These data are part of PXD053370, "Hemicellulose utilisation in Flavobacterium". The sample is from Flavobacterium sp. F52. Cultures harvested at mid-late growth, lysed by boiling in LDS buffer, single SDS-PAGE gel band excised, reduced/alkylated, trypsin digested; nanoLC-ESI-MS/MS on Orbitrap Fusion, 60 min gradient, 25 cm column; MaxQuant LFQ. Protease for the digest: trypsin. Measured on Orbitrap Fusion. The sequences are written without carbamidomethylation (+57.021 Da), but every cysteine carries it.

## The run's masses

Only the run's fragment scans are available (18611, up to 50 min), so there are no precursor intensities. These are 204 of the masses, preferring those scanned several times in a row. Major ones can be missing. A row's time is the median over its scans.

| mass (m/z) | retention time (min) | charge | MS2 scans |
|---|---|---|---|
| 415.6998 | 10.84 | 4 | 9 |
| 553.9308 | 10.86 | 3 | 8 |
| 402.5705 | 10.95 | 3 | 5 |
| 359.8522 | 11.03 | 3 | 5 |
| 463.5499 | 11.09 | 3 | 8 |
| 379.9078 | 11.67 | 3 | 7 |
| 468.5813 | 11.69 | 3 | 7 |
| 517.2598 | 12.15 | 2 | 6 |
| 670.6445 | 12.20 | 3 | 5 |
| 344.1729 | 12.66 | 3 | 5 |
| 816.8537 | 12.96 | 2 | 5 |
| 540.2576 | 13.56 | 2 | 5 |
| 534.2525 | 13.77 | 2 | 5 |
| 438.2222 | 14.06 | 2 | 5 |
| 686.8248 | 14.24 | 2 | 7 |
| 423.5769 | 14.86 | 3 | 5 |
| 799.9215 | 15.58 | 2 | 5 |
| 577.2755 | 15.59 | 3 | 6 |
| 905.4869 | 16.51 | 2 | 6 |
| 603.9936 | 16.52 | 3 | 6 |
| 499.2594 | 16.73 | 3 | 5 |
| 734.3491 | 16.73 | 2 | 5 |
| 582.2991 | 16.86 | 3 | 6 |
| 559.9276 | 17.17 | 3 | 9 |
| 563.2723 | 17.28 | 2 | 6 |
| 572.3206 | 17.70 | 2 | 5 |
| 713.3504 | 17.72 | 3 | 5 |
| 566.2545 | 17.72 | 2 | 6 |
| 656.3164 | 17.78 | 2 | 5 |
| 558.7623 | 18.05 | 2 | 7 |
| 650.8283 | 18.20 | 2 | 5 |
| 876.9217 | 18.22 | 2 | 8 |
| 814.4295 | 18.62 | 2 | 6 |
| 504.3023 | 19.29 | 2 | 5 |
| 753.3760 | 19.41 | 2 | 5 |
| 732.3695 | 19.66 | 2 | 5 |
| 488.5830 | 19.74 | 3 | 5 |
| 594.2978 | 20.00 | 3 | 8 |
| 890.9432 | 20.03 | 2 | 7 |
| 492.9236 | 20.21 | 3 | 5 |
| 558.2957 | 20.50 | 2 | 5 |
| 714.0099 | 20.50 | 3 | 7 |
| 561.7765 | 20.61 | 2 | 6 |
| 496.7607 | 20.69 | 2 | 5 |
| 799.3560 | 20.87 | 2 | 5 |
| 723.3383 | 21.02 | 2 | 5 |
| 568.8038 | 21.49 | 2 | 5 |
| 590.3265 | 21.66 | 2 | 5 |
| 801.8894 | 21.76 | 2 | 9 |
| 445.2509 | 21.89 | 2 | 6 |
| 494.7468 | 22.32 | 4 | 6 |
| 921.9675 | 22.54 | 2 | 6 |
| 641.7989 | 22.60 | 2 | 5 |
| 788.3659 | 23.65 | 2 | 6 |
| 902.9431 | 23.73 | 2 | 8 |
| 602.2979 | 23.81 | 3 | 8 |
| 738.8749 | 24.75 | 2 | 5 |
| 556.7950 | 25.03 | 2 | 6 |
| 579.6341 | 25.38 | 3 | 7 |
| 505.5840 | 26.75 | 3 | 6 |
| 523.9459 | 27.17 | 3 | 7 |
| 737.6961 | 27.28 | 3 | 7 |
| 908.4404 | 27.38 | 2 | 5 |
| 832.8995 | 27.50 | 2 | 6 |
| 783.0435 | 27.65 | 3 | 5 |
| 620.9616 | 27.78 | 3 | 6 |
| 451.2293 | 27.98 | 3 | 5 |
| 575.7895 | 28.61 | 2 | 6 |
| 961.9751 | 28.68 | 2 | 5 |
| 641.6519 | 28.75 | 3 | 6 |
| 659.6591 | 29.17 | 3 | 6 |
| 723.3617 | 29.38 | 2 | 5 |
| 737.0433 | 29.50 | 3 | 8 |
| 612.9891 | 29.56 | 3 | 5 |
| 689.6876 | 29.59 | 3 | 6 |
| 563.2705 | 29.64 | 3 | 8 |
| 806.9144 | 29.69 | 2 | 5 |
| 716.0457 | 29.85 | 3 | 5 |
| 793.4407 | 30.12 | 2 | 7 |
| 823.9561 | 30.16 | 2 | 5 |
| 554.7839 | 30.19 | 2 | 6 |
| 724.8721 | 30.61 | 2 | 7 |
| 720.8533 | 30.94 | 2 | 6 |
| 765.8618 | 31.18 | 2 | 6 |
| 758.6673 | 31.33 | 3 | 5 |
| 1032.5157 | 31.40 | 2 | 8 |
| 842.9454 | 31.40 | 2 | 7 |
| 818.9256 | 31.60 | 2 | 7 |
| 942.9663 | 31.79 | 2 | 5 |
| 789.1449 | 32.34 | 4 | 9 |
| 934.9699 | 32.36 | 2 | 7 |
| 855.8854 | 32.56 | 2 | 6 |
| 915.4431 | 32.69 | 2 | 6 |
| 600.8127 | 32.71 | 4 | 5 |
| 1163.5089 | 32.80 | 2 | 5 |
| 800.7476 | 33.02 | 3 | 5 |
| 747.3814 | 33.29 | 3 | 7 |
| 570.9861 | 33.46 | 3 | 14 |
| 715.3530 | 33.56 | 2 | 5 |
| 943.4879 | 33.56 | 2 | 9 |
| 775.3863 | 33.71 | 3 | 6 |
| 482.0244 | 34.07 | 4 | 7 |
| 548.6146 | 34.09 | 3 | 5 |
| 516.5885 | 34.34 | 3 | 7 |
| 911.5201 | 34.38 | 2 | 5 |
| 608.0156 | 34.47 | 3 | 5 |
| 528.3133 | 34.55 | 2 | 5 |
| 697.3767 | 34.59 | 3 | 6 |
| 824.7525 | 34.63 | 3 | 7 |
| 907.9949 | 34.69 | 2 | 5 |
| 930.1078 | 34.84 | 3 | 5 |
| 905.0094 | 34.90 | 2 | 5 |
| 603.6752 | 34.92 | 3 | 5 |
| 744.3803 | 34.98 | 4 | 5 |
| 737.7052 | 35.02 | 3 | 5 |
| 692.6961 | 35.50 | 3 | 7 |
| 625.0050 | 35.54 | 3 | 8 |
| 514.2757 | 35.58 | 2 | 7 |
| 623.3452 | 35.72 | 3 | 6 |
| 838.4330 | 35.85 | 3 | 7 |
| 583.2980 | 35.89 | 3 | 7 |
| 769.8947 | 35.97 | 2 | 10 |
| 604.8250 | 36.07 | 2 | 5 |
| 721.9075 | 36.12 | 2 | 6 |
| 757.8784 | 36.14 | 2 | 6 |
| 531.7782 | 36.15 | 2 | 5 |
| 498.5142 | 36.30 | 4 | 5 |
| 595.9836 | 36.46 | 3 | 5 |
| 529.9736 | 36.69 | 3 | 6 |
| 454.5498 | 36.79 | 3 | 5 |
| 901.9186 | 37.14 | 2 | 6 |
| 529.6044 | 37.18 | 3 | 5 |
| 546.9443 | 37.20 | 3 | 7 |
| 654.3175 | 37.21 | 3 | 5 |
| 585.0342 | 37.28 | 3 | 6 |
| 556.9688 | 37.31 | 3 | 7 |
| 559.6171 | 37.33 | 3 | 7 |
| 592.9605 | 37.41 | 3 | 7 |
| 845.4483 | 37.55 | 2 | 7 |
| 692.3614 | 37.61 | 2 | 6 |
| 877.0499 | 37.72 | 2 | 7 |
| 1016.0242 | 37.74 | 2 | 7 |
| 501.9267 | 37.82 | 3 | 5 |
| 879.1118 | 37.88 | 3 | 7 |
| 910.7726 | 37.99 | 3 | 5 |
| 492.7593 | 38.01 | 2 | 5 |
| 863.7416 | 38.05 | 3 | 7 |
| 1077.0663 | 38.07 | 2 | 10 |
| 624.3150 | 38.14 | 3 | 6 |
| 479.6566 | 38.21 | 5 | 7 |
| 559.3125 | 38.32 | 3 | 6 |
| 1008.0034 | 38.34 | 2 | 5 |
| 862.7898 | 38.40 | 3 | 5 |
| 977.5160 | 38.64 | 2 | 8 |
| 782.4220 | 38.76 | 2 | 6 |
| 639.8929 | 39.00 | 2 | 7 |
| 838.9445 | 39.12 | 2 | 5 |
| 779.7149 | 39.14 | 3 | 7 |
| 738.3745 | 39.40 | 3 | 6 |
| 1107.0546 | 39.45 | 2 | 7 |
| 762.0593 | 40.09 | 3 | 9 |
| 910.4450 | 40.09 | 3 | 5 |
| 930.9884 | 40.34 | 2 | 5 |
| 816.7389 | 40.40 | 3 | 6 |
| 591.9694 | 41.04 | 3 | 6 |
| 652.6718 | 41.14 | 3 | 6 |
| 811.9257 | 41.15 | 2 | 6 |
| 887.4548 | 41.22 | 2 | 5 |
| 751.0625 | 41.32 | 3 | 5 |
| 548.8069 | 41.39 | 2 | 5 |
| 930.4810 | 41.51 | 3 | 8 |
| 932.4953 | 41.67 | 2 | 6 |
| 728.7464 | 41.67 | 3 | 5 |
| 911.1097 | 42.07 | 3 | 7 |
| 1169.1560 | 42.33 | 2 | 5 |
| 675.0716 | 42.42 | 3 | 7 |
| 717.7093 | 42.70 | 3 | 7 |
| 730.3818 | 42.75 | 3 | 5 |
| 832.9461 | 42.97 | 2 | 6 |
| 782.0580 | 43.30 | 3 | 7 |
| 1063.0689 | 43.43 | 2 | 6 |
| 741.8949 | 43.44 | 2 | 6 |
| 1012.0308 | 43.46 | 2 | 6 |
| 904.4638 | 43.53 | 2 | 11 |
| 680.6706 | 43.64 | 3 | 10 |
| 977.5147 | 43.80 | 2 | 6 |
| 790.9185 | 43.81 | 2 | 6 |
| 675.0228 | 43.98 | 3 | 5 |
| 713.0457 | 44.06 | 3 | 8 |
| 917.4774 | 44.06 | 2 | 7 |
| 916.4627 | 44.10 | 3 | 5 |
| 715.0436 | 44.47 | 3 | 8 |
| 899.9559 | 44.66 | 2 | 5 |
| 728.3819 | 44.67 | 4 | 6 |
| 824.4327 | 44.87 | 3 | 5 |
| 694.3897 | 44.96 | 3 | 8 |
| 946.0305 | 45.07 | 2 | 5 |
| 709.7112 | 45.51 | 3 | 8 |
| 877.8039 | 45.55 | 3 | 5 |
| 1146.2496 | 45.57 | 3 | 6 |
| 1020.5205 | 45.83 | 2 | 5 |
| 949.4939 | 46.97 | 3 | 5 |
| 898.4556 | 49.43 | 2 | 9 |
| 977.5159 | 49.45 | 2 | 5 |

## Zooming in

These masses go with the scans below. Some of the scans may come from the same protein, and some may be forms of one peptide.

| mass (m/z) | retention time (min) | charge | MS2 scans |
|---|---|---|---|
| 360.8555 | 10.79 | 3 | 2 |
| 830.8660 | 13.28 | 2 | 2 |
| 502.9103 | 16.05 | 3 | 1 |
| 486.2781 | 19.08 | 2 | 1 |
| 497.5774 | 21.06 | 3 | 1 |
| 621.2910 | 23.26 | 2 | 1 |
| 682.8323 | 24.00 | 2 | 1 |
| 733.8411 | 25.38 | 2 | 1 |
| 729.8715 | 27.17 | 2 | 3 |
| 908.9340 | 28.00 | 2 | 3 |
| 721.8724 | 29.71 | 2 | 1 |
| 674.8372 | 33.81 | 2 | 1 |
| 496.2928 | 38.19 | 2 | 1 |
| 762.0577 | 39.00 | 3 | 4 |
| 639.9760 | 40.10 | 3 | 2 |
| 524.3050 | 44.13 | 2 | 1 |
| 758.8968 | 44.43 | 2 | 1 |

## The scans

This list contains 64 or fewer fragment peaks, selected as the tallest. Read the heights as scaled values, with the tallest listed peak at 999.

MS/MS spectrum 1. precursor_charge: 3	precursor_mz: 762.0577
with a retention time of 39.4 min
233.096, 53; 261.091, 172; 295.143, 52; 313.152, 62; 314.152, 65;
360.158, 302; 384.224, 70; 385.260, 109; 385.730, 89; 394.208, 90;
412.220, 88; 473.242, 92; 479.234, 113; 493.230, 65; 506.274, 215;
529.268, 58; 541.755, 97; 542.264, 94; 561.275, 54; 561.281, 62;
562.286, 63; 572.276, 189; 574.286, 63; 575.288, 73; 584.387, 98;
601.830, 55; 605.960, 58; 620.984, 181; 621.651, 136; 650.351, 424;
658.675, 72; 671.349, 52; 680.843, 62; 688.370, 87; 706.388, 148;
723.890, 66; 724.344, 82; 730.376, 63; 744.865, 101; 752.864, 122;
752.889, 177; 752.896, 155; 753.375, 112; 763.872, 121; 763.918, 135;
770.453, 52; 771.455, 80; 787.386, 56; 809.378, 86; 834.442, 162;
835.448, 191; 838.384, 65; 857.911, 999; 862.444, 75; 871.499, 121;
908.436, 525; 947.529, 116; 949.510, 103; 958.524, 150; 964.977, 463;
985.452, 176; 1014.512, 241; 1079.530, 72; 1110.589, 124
Ranking:
1. FYLHYNFPPFSTGEAKPLR (near certain, 99%)
Source protein: Polyribonucleotide nucleotidyltransferase (pnp, A0AAC9CYT4, Flavobacterium anhuiense)
Peak assignments:
ion	m/z
y3	385.260
y7^2	385.730
b7^2	493.230
b8^2	541.755
b4	561.281
y5	584.387
y11^2	601.830
y16^3	620.984
y12^2	650.351
y17^3	658.675
y13^2	723.890
b5	724.344
y7	770.453
b6	838.384
y15^2	862.444
y8	871.499
y9	958.524
b7	985.452

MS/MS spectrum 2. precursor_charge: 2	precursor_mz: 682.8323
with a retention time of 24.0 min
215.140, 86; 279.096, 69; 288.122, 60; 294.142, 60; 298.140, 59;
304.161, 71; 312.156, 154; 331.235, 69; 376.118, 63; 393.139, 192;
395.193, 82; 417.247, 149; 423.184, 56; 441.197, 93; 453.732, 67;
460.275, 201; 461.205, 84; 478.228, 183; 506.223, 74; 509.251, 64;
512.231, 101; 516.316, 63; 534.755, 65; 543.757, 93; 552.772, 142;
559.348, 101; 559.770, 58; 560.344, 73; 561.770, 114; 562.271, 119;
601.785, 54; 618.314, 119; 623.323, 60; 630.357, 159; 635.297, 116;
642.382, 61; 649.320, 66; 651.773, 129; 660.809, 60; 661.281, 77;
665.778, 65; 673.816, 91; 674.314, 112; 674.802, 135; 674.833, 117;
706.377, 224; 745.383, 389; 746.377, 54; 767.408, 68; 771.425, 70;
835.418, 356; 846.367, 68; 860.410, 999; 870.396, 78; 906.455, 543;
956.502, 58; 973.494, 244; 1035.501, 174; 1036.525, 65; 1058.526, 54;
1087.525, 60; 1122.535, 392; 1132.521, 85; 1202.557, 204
Ranking:
1. EISEAEM(ox)VEAIK (near certain, 99%)
Source protein: Polyribonucleotide nucleotidyltransferase (pnp, A0AAC9CYT4, Flavobacterium anhuiense)
Peak assignments:
ion	m/z
a2	215.140
b3-H2O	312.156
y3	331.235
b4-H2O	441.197
y8^2	453.732
y4	460.275
y9-H2O^2	509.251
b5-H2O	512.231
y10-H2O^2	552.772
y5	559.348
y10^2	561.770
y10^2+i	562.271
y11^2	618.314
y6-CH4SO	642.382
p-H2O^2	673.816
p-NH3^2	674.314
y6	706.377
y7-CH4SO	771.425
y7	835.418
y8	906.455
y9	1035.501
y10	1122.535

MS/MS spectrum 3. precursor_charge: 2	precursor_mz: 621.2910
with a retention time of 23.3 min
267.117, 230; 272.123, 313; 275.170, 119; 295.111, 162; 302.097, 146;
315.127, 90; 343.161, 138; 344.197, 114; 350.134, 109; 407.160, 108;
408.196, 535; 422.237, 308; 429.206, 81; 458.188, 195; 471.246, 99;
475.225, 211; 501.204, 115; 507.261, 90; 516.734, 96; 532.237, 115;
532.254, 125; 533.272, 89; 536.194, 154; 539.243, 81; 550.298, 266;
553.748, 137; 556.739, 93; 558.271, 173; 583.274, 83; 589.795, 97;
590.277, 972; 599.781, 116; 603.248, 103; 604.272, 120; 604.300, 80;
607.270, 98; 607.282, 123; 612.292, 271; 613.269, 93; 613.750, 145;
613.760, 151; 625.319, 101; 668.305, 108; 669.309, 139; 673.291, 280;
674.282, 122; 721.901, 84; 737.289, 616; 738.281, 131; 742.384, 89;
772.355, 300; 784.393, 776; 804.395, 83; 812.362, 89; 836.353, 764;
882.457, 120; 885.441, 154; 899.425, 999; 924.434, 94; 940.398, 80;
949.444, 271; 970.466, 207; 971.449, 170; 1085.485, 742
Ranking:
1. GVDADYAQFQK (near certain, 99%)
Source protein: Tetratricopeptide repeat-containing protein (SAMN02927916_1664, A0ABY0LKE0, Flavobacterium anhuiense)
Peak assignments:
ion	m/z
b3	272.123
y2	275.170
internal DAD	302.097
b4	343.161
internal ADY	350.134
y3	422.237
b5	458.188
internal AQFQ	475.225
y4-NH3	533.272
y4	550.298
b6-H2O	603.248
y5-NH3	604.300
p-H2O^2	612.292
b7-H2O	674.282
y6	784.393
y7	899.425
y8	970.466
y9	1085.485

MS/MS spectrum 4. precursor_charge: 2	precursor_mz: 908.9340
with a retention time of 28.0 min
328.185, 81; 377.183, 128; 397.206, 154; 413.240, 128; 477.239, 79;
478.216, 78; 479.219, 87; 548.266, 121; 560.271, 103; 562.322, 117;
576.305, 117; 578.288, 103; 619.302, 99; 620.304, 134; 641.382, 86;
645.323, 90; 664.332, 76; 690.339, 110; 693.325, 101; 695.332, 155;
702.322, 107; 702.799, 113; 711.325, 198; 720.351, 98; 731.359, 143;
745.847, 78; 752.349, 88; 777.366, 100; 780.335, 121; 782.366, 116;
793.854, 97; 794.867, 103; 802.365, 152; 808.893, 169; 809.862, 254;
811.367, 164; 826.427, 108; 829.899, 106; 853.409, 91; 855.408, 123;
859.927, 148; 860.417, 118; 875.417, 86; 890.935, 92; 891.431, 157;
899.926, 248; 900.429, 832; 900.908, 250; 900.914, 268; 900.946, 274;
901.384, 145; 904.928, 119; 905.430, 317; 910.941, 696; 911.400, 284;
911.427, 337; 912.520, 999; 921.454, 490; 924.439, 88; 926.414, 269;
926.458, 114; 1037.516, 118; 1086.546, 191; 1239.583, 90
Ranking:
1. AAAYDKCYAIAQEASGK (likely, 80%)
Source protein: Polyribonucleotide nucleotidyltransferase (pnp, A0AAC9CYT4, Flavobacterium anhuiense), if the peptide is right
Peak assignments:
ion	m/z
b4	377.183
y6	619.302
b6	620.304
y7	690.339
b7	780.335
y14-NH3^2	793.854
y14^2	802.365
p-H2O^2	899.926
p-NH3^2	900.429
y10	1037.516
Probably co-isolated: IVEAYNSIGASYANTDK (2+), giving b4 413.240, y5 548.266, y6 711.325, y9 926.414

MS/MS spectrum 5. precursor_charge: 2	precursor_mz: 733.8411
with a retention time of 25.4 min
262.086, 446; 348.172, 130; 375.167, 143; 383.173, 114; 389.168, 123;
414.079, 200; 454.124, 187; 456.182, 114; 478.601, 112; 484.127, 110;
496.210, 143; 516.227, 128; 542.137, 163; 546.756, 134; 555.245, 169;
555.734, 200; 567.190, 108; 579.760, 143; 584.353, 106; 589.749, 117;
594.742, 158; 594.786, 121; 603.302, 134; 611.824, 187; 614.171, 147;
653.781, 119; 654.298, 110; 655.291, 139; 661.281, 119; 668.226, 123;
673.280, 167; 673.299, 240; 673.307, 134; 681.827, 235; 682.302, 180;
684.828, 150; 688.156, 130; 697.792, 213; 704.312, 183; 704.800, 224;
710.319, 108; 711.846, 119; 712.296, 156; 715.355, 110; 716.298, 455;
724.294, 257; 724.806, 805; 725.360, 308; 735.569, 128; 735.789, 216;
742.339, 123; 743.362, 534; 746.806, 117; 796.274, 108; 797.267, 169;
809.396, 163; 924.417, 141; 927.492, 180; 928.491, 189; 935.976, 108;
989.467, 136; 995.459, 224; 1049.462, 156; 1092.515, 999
Ranking:
1. NM(ox)IPADCPYTIR (very likely, 90%)
Source protein: Polyribonucleotide nucleotidyltransferase (pnp, A0AAC9CYT4, Flavobacterium anhuiense)
Peak assignments:
ion	m/z
b2	262.086
b3	375.167
y9^2	546.756
y10-NH3^2	594.786
y10^2	603.302
y6	809.396
y7	924.417
y8	995.459
y9	1092.515

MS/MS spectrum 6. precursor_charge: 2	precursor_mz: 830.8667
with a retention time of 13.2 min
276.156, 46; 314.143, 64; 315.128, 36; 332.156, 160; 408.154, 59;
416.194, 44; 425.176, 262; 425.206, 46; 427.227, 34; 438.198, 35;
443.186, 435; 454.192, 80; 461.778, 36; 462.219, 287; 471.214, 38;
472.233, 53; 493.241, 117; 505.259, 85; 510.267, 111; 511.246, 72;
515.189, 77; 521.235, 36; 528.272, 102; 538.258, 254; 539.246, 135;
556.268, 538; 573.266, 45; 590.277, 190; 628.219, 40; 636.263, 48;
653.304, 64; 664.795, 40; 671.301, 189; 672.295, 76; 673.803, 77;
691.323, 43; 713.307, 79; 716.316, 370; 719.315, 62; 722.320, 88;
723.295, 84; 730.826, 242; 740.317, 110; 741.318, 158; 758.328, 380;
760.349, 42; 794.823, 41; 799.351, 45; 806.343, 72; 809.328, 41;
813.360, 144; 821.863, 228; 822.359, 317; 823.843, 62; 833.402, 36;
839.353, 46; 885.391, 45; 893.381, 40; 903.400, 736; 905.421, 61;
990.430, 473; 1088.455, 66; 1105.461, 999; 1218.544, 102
Ranking:
1. EANQIDSPSEQGEEK (near certain, 99%)
Source protein: Polyribonucleotide nucleotidyltransferase (pnp, A0AAC9CYT4, Flavobacterium anhuiense)
Peak assignments:
ion	m/z
y2	276.156
internal ANQ	314.143
b3	315.128
b4-H2O	425.176
internal ANQI	427.227
b4	443.186
y4	462.219
internal NQID	471.214
a5	528.272
b5-H2O	538.258
b5-NH3	539.246
b5	556.268
y5	590.277
y12-H2O^2	664.795
b6	671.301
y12^2	673.803
y6	719.315
y13-NH3^2	722.320
y13^2	730.826
b7-H2O	740.317
b7	758.328
y7	806.343
p-H2O^2	821.863
p-NH3^2	822.359
y8-H2O	885.391
y8	903.400
y9	990.430
y10	1105.461
y11	1218.544

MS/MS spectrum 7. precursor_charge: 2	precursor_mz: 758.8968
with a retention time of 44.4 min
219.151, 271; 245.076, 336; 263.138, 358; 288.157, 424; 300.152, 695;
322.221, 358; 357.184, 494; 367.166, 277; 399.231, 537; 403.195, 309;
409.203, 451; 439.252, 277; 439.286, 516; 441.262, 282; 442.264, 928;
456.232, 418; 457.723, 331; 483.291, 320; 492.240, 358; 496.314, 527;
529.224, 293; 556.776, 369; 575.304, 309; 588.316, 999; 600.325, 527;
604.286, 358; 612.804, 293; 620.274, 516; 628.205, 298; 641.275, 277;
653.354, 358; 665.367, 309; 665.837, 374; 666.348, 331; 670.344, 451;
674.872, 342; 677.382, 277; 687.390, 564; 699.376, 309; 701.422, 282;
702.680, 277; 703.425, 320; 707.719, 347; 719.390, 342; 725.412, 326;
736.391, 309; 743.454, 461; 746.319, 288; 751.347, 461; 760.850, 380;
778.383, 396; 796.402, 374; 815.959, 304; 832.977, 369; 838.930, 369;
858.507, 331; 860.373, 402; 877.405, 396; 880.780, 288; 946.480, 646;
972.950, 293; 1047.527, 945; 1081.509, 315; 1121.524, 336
Ranking:
1. VAEGITQMVFFFK (near certain, 99%)
Source protein: Methylglyoxal synthase (mgsA, A0A444W5S6, Flavobacterium anhuiense)
Peak assignments:
ion	m/z
b3	300.152
b4	357.184
y4	588.316
y10-H2O^2	600.325
y5	687.390
b7	699.376
y7	946.480
y8	1047.527

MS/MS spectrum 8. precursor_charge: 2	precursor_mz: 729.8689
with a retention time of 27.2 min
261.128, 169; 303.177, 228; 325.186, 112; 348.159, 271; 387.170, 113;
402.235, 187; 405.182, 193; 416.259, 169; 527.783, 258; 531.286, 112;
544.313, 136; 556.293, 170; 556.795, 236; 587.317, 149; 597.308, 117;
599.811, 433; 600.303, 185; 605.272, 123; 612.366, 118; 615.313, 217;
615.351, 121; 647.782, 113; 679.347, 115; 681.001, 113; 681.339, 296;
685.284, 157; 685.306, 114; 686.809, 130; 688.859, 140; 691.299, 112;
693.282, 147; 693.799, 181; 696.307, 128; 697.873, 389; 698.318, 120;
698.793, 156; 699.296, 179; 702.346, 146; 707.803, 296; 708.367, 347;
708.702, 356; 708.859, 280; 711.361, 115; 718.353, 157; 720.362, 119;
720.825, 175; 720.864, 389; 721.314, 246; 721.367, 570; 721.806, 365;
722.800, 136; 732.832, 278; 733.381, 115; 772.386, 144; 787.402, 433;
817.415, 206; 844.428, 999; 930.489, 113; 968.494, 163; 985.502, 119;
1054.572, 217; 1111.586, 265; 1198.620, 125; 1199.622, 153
Ranking:
1. M(ox)LSGPLGGDAQIAGR (near certain, 99%)
Source protein: Methylglyoxal synthase (mgsA, A0A444W5S6, Flavobacterium anhuiense)
Peak assignments:
ion	m/z
b2	261.128
y3	303.177
internal GPLG	325.186
b3	348.159
b4-H2O	387.170
b4	405.182
y4	416.259
y11^2	527.783
y5	544.313
y12^2	556.293
y12^2+i	556.795
a6	587.317
b6-H2O	597.308
y13^2	599.811
b6	615.313
y6	615.351
p-CH4SO^2	697.873
b8-H2O	711.361
p-H2O^2	720.864
p-NH3^2	721.367
y8	787.402
y9	844.428
y11	1054.572
y12	1111.586
y13	1198.620
y13+i	1199.622

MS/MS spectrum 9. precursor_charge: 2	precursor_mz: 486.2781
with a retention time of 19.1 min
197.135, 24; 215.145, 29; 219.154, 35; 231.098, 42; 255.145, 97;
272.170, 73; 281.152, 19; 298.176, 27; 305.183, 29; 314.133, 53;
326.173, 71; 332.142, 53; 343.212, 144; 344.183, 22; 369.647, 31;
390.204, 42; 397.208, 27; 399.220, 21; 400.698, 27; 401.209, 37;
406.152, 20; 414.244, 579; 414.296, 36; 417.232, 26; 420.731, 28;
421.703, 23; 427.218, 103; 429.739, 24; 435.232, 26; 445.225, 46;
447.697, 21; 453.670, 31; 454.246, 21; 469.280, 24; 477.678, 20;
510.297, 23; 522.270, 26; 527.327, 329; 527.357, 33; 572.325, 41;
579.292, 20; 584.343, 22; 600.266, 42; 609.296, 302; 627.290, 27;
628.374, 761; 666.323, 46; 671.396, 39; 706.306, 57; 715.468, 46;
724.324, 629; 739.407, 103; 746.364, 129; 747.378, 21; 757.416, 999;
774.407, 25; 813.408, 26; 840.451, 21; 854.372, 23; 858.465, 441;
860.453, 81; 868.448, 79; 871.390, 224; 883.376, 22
Ranking:
1. LTETIAAPR (near certain, 99%)
Source protein: a variant or close relative of Polyribonucleotide nucleotidyltransferase (pnp, A0AAC9CYT4, Flavobacterium anhuiense)
Peak assignments:
ion	m/z
internal TE	231.098
y2-NH3	255.145
y2	272.170
internal TET-H2O	314.133
b3-H2O	326.173
internal TET	332.142
b3	344.183
y4	414.244
a4	417.232
y8-H2O^2	420.731
b4-H2O	427.218
y8^2	429.739
b4	445.225
y5-NH3	510.297
y5	527.327
y6	628.374
y7-H2O	739.407
y7	757.416
y8-H2O	840.451
y8	858.465
Probably co-isolated: VFDSSYPR (2+), giving y3 435.232, y5 609.296, y6 724.324, y7 871.390

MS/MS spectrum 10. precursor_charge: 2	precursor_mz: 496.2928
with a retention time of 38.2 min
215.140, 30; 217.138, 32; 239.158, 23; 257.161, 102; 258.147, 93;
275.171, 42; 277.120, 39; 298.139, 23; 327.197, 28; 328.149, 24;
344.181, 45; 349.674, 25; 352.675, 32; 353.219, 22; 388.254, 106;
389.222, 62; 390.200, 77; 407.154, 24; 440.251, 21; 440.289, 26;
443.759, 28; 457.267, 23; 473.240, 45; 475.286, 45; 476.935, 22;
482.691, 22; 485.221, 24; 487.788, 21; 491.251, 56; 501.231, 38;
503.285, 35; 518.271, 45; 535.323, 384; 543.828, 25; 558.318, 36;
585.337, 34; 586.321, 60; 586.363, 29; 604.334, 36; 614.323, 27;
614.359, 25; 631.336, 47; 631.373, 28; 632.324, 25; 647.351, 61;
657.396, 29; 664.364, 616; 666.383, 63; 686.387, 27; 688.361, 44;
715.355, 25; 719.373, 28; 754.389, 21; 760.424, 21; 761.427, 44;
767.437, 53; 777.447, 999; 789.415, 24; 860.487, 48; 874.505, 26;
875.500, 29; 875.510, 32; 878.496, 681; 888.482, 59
Ranking:
1. LTLEFLQK (near certain, 99%)
Peak assignments:
ion	m/z
b2	215.140
y2-H2O	257.161
y2-NH3	258.147
y2	275.171
internal EF	277.120
internal TLE	344.181
y3	388.254
y6^2	389.222
internal LEF	390.200
b4	457.267
p-NH3^2	487.788
internal TLEF	491.251
internal LEFL	503.285
y4	535.323
b5-H2O	586.321
b5	604.334
y5	664.364
y6-NH3	760.424
y6	777.447
y7-H2O	860.487
y7	878.496

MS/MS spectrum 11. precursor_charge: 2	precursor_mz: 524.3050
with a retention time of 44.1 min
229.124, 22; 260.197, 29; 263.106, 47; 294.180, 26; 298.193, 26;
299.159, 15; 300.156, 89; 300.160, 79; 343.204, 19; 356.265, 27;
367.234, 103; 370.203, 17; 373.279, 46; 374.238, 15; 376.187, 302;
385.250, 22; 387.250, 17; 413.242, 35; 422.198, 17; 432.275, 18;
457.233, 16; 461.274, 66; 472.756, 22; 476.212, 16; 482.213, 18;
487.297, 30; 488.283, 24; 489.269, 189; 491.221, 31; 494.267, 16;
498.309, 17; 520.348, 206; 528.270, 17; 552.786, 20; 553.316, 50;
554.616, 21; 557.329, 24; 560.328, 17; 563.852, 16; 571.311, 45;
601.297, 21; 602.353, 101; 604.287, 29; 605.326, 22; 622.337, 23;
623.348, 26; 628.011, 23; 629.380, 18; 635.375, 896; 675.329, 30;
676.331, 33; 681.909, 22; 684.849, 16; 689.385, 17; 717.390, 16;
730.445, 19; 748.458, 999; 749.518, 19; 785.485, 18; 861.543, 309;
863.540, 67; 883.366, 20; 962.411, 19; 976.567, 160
Ranking:
1. ADLIDFLIK (near certain, 99%)
Source protein: Methylglyoxal synthase (mgsA, A0A444W5S6, Flavobacterium anhuiense)
Peak assignments:
ion	m/z
y2	260.197
b3	300.156
y3	373.279
internal IDF	376.187
b4	413.242
internal LIDF	489.269
y4	520.348
b5	528.270
y5	635.375
b6	675.329
y6-H2O	730.445
y6	748.458
y7	861.543
y8	976.567

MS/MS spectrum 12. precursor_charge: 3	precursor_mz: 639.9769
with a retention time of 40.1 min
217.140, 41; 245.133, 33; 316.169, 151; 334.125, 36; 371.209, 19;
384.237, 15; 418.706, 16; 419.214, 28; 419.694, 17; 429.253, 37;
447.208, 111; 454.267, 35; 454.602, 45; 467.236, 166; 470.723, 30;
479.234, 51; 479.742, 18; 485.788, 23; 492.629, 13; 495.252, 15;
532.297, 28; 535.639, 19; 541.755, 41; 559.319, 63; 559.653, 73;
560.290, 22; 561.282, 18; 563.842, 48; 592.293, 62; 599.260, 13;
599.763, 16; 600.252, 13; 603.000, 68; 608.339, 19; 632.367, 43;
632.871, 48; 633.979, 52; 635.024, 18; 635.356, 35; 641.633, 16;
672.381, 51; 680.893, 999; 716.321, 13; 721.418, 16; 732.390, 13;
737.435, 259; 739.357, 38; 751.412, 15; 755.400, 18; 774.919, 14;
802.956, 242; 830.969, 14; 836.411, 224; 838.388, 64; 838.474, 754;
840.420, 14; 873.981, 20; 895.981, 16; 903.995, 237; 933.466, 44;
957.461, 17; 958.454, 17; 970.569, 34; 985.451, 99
Against scan 1, this peptide measures about 366.24 Da lighter. Recurring here: scan 1's b4, b6, b7 and b8^2. Shifted by that mass, divided by the ion's charge: scan 1's y9 to 592.293 (y6 here), y11^2 to 418.706 (y8^2 here), y12^2 to 467.236 (y9^2 here).
Ranking:
1. FYLHYNFPPFSTGEAK (very likely, 90%)
Source protein: Polyribonucleotide nucleotidyltransferase (pnp, A0AAC9CYT4, Flavobacterium anhuiense)
Peak assignments:
ion	m/z
y8^2	418.706
b6^2	419.694
y9^2	467.236
b8^2	541.755
b4	561.282
y6	592.293
p-H2O^3	633.979
y7	739.357
y8	836.411
b6	838.388
y9	933.466
a7	957.461
b7	985.451

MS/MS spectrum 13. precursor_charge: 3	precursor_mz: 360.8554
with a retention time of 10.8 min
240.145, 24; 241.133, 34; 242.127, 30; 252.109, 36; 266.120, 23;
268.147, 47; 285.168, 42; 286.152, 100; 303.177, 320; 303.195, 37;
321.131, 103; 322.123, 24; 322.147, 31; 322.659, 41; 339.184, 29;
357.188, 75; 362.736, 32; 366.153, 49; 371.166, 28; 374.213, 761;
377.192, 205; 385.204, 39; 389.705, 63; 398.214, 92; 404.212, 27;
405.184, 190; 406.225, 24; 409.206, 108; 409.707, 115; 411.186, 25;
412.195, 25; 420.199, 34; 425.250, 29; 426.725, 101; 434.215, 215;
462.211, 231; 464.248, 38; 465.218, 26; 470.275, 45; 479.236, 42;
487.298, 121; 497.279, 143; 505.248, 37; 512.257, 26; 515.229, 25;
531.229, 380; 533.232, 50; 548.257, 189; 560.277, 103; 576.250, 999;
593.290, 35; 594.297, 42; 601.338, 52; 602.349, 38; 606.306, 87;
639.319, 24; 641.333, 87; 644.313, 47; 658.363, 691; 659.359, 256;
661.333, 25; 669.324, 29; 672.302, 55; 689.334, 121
Ranking:
1. EVGHGNLAQR (near certain, 99%)
Source protein: Polyribonucleotide nucleotidyltransferase (pnp, A0AAC9CYT4, Flavobacterium anhuiense)
Peak assignments:
ion	m/z
internal GHG	252.109
y2-H2O	285.168
y2-NH3	286.152
y2	303.177
y3-NH3	357.188
internal GHGN	366.153
y3	374.213
y7^2	398.214
b4-H2O	405.184
y8^2	426.725
b5-H2O	462.211
y4-NH3	470.275
y4	487.298
b6-H2O	576.250
y5	601.338
y6-NH3	641.333
y6	658.363
b7-H2O	689.334

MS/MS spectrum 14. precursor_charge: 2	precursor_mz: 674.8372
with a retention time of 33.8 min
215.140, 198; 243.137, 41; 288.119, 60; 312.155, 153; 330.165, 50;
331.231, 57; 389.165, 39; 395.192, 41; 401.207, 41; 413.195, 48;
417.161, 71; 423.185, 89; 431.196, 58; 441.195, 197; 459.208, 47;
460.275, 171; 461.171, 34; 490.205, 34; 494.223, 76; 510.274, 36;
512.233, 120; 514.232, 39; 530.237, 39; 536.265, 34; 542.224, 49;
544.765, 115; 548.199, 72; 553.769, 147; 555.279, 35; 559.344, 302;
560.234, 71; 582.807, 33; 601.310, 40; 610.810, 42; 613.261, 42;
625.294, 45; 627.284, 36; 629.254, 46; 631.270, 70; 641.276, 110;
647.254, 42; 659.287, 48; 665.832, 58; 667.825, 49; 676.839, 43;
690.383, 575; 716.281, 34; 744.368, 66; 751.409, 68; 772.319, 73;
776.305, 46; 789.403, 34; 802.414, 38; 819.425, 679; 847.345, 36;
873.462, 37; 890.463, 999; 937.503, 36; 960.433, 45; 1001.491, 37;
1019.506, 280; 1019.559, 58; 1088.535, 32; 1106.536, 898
Compared with scan 2, the neutral mass is about 15.99 Da lighter. Shared peaks include that scan's y3, y4 and y5. Moved by the same mass: that scan's y6 to 690.383, y7 to 819.425, y8 to 890.463, y9 to 1019.506, y10 to 1106.536.
Ranking:
1. EISEAEMVEAIK (near certain, 99%)
Source protein: Polyribonucleotide nucleotidyltransferase (pnp, A0AAC9CYT4, Flavobacterium anhuiense)
Peak assignments:
ion	m/z
a2	215.140
internal SEA	288.119
b3-H2O	312.155
b3	330.165
y3	331.231
y7-H2O^2	401.207
internal SEAE	417.161
internal AEMV	431.196
b4-H2O	441.195
b4	459.208
y4	460.275
internal EAEM	461.171
b5-H2O	512.233
y10-H2O^2	544.765
y10^2	553.769
y5	559.344
y11-H2O^2	601.310
b6-H2O	641.276
b6	659.287
p-H2O^2	665.832
y6	690.383
b7-H2O	772.319
y7	819.425
y8	890.463
y9-H2O	1001.491
y9	1019.506
y10-H2O	1088.535
y10	1106.536

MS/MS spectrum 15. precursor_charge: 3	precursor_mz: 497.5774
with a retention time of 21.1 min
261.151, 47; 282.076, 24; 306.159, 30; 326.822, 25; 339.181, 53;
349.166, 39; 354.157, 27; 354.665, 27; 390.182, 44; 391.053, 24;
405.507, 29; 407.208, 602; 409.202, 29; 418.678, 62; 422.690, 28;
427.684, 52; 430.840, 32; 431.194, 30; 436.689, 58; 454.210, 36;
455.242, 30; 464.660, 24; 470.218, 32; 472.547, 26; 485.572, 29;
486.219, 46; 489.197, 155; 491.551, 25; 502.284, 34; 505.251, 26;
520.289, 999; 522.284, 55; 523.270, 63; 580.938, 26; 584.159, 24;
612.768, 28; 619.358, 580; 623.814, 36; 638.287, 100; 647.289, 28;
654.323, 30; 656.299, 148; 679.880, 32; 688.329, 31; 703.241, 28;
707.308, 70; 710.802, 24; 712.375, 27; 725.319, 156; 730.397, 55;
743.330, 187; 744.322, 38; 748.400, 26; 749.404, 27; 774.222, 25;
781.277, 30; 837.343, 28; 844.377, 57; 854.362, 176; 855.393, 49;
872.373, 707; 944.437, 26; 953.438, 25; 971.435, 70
Ranking:
1. EARPSDSEVLTMR (near certain, 99%)
Source protein: Polyribonucleotide nucleotidyltransferase (pnp, A0AAC9CYT4, Flavobacterium anhuiense)
Peak assignments:
ion	m/z
y2	306.159
b3-H2O	339.181
y3-NH3	390.182
y3	407.208
b8-H2O^2	427.684
b8^2	436.689
b9^2	486.219
y4-H2O	502.284
y4	520.289
y5	619.358
b6-H2O	638.287
b6	656.299
b7-H2O	725.319
y6-H2O	730.397
b7	743.330
y6	748.400
a8	844.377
b8-H2O	854.362
b8	872.373
b9-H2O	953.438
b9	971.435

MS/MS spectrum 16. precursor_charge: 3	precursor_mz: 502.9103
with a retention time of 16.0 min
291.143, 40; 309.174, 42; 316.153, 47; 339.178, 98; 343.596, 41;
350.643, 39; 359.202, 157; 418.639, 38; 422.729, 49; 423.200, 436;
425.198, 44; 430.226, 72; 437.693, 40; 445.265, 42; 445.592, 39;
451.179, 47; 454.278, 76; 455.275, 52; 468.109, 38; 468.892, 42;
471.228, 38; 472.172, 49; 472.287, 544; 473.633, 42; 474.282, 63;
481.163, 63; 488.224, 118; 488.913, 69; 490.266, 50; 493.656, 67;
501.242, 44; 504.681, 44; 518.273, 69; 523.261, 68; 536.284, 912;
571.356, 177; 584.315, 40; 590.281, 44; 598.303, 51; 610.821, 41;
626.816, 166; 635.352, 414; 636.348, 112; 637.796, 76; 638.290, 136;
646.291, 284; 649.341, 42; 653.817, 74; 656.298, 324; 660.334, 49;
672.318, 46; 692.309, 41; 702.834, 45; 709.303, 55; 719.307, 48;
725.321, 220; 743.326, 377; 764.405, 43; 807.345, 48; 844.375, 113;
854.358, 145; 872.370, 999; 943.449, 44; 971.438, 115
Against scan 15, the neutral mass is about 16.00 Da heavier. The peaks in common include scan 15's b6, b7, b8 and b9. Moved by the same mass: that scan's y3 to 423.200, y4 to 536.284, y5 to 635.352.
Ranking:
1. EARPSDSEVLTM(ox)R (near certain, 99%)
Source protein: Polyribonucleotide nucleotidyltransferase (pnp, A0AAC9CYT4, Flavobacterium anhuiense)
Peak assignments:
ion	m/z
y5-H2O^2	309.174
b3-H2O	339.178
y3-CH4SO	359.202
y3	423.200
y4-CH4SO	472.287
y4-H2O	518.273
b5-H2O	523.261
y4	536.284
y5-CH4SO	571.356
y5	635.352
b6-H2O	638.290
y11^2	653.817
b6	656.298
b7-H2O	725.321
b7	743.326
a8	844.375
b8-H2O	854.358
b8	872.370
a9	943.449
b9	971.438

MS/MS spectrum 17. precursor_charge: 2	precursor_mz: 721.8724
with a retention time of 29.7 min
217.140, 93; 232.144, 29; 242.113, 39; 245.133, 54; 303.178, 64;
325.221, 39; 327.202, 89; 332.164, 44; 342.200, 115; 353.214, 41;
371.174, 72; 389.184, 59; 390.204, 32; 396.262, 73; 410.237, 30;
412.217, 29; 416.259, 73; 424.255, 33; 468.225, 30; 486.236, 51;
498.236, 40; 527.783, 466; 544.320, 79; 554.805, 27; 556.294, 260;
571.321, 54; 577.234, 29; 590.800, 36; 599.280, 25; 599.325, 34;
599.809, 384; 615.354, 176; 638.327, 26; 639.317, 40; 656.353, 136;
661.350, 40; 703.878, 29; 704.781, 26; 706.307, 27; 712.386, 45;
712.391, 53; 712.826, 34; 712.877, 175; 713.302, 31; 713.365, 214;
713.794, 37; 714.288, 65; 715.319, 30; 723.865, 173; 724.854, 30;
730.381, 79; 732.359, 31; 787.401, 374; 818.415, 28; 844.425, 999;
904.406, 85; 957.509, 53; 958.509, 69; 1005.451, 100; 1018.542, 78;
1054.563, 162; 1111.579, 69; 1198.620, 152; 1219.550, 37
Relative to scan 8, this peptide measures about 15.99 Da lighter. Recurring here: scan 8's y8, y9, y11, y11^2, y12, y12^2, y13 and y13^2. Moved by the same mass: scan 8's b2 to 245.133, b3 to 332.164, b4 to 389.184, b6 to 599.325.
Ranking:
1. MLSGPLGGDAQIAGR (near certain, 99%)
Source protein: Methylglyoxal synthase (mgsA, A0A444W5S6, Flavobacterium anhuiense)
Peak assignments:
ion	m/z
a2	217.140
y2	232.144
internal SGP	242.113
b2	245.133
y3	303.178
b3	332.164
b4-H2O	371.174
b4	389.184
y4	416.259
b5-H2O	468.225
b5	486.236
y11^2	527.783
y5	544.320
y12^2	556.294
y13-H2O^2	590.800
b6	599.325
y13^2	599.809
y6	615.354
b7-H2O	638.327
b7	656.353
p-H2O^2	712.877
b8	713.365
y7	730.381
y8	787.401
y9	844.425
y10	957.509
y11	1054.563
y12	1111.579
y13	1198.620

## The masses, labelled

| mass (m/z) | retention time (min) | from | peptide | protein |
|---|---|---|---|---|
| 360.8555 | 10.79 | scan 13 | EVGHGNLAQR | pnp |
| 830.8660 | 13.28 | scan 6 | EANQIDSPSEQGEEK | pnp |
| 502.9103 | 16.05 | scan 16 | EARPSDSEVLTM(ox)R | pnp |
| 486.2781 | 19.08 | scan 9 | LTETIAAPR | a variant or close relative of pnp |
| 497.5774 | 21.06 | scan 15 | EARPSDSEVLTMR | pnp |
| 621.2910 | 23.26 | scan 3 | GVDADYAQFQK | Tetratricopeptide repeat-containing protein (A0ABY0LKE0) |
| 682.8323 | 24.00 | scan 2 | EISEAEM(ox)VEAIK | pnp |
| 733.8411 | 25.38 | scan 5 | NM(ox)IPADCPYTIR | pnp |
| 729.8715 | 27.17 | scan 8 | M(ox)LSGPLGGDAQIAGR | mgsA |
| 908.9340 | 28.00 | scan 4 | AAAYDKCYAIAQEASGK (uncertain) | pnp, if the peptide is right |
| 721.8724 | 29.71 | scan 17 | MLSGPLGGDAQIAGR | mgsA |
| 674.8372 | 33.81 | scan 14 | EISEAEMVEAIK | pnp |
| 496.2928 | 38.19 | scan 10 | LTLEFLQK | - |
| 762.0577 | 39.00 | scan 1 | FYLHYNFPPFSTGEAKPLR | pnp |
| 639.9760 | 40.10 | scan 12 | FYLHYNFPPFSTGEAK | pnp |
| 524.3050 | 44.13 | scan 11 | ADLIDFLIK | mgsA |
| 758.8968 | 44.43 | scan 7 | VAEGITQMVFFFK | mgsA |

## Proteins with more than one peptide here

- Scans 1, 2, 5, 6, 9, 12, 13, 14, 15 and 16: 8 peptides of Polyribonucleotide nucleotidyltransferase (pnp, A0AAC9CYT4, Flavobacterium anhuiense) or of its close relatives. Scan 4 may belong here too.
- Scans 7, 8, 11 and 17: 3 peptides of Methylglyoxal synthase (mgsA, A0A444W5S6, Flavobacterium anhuiense). These scans cover residues 22-30 and 62-89 of its 133 residues.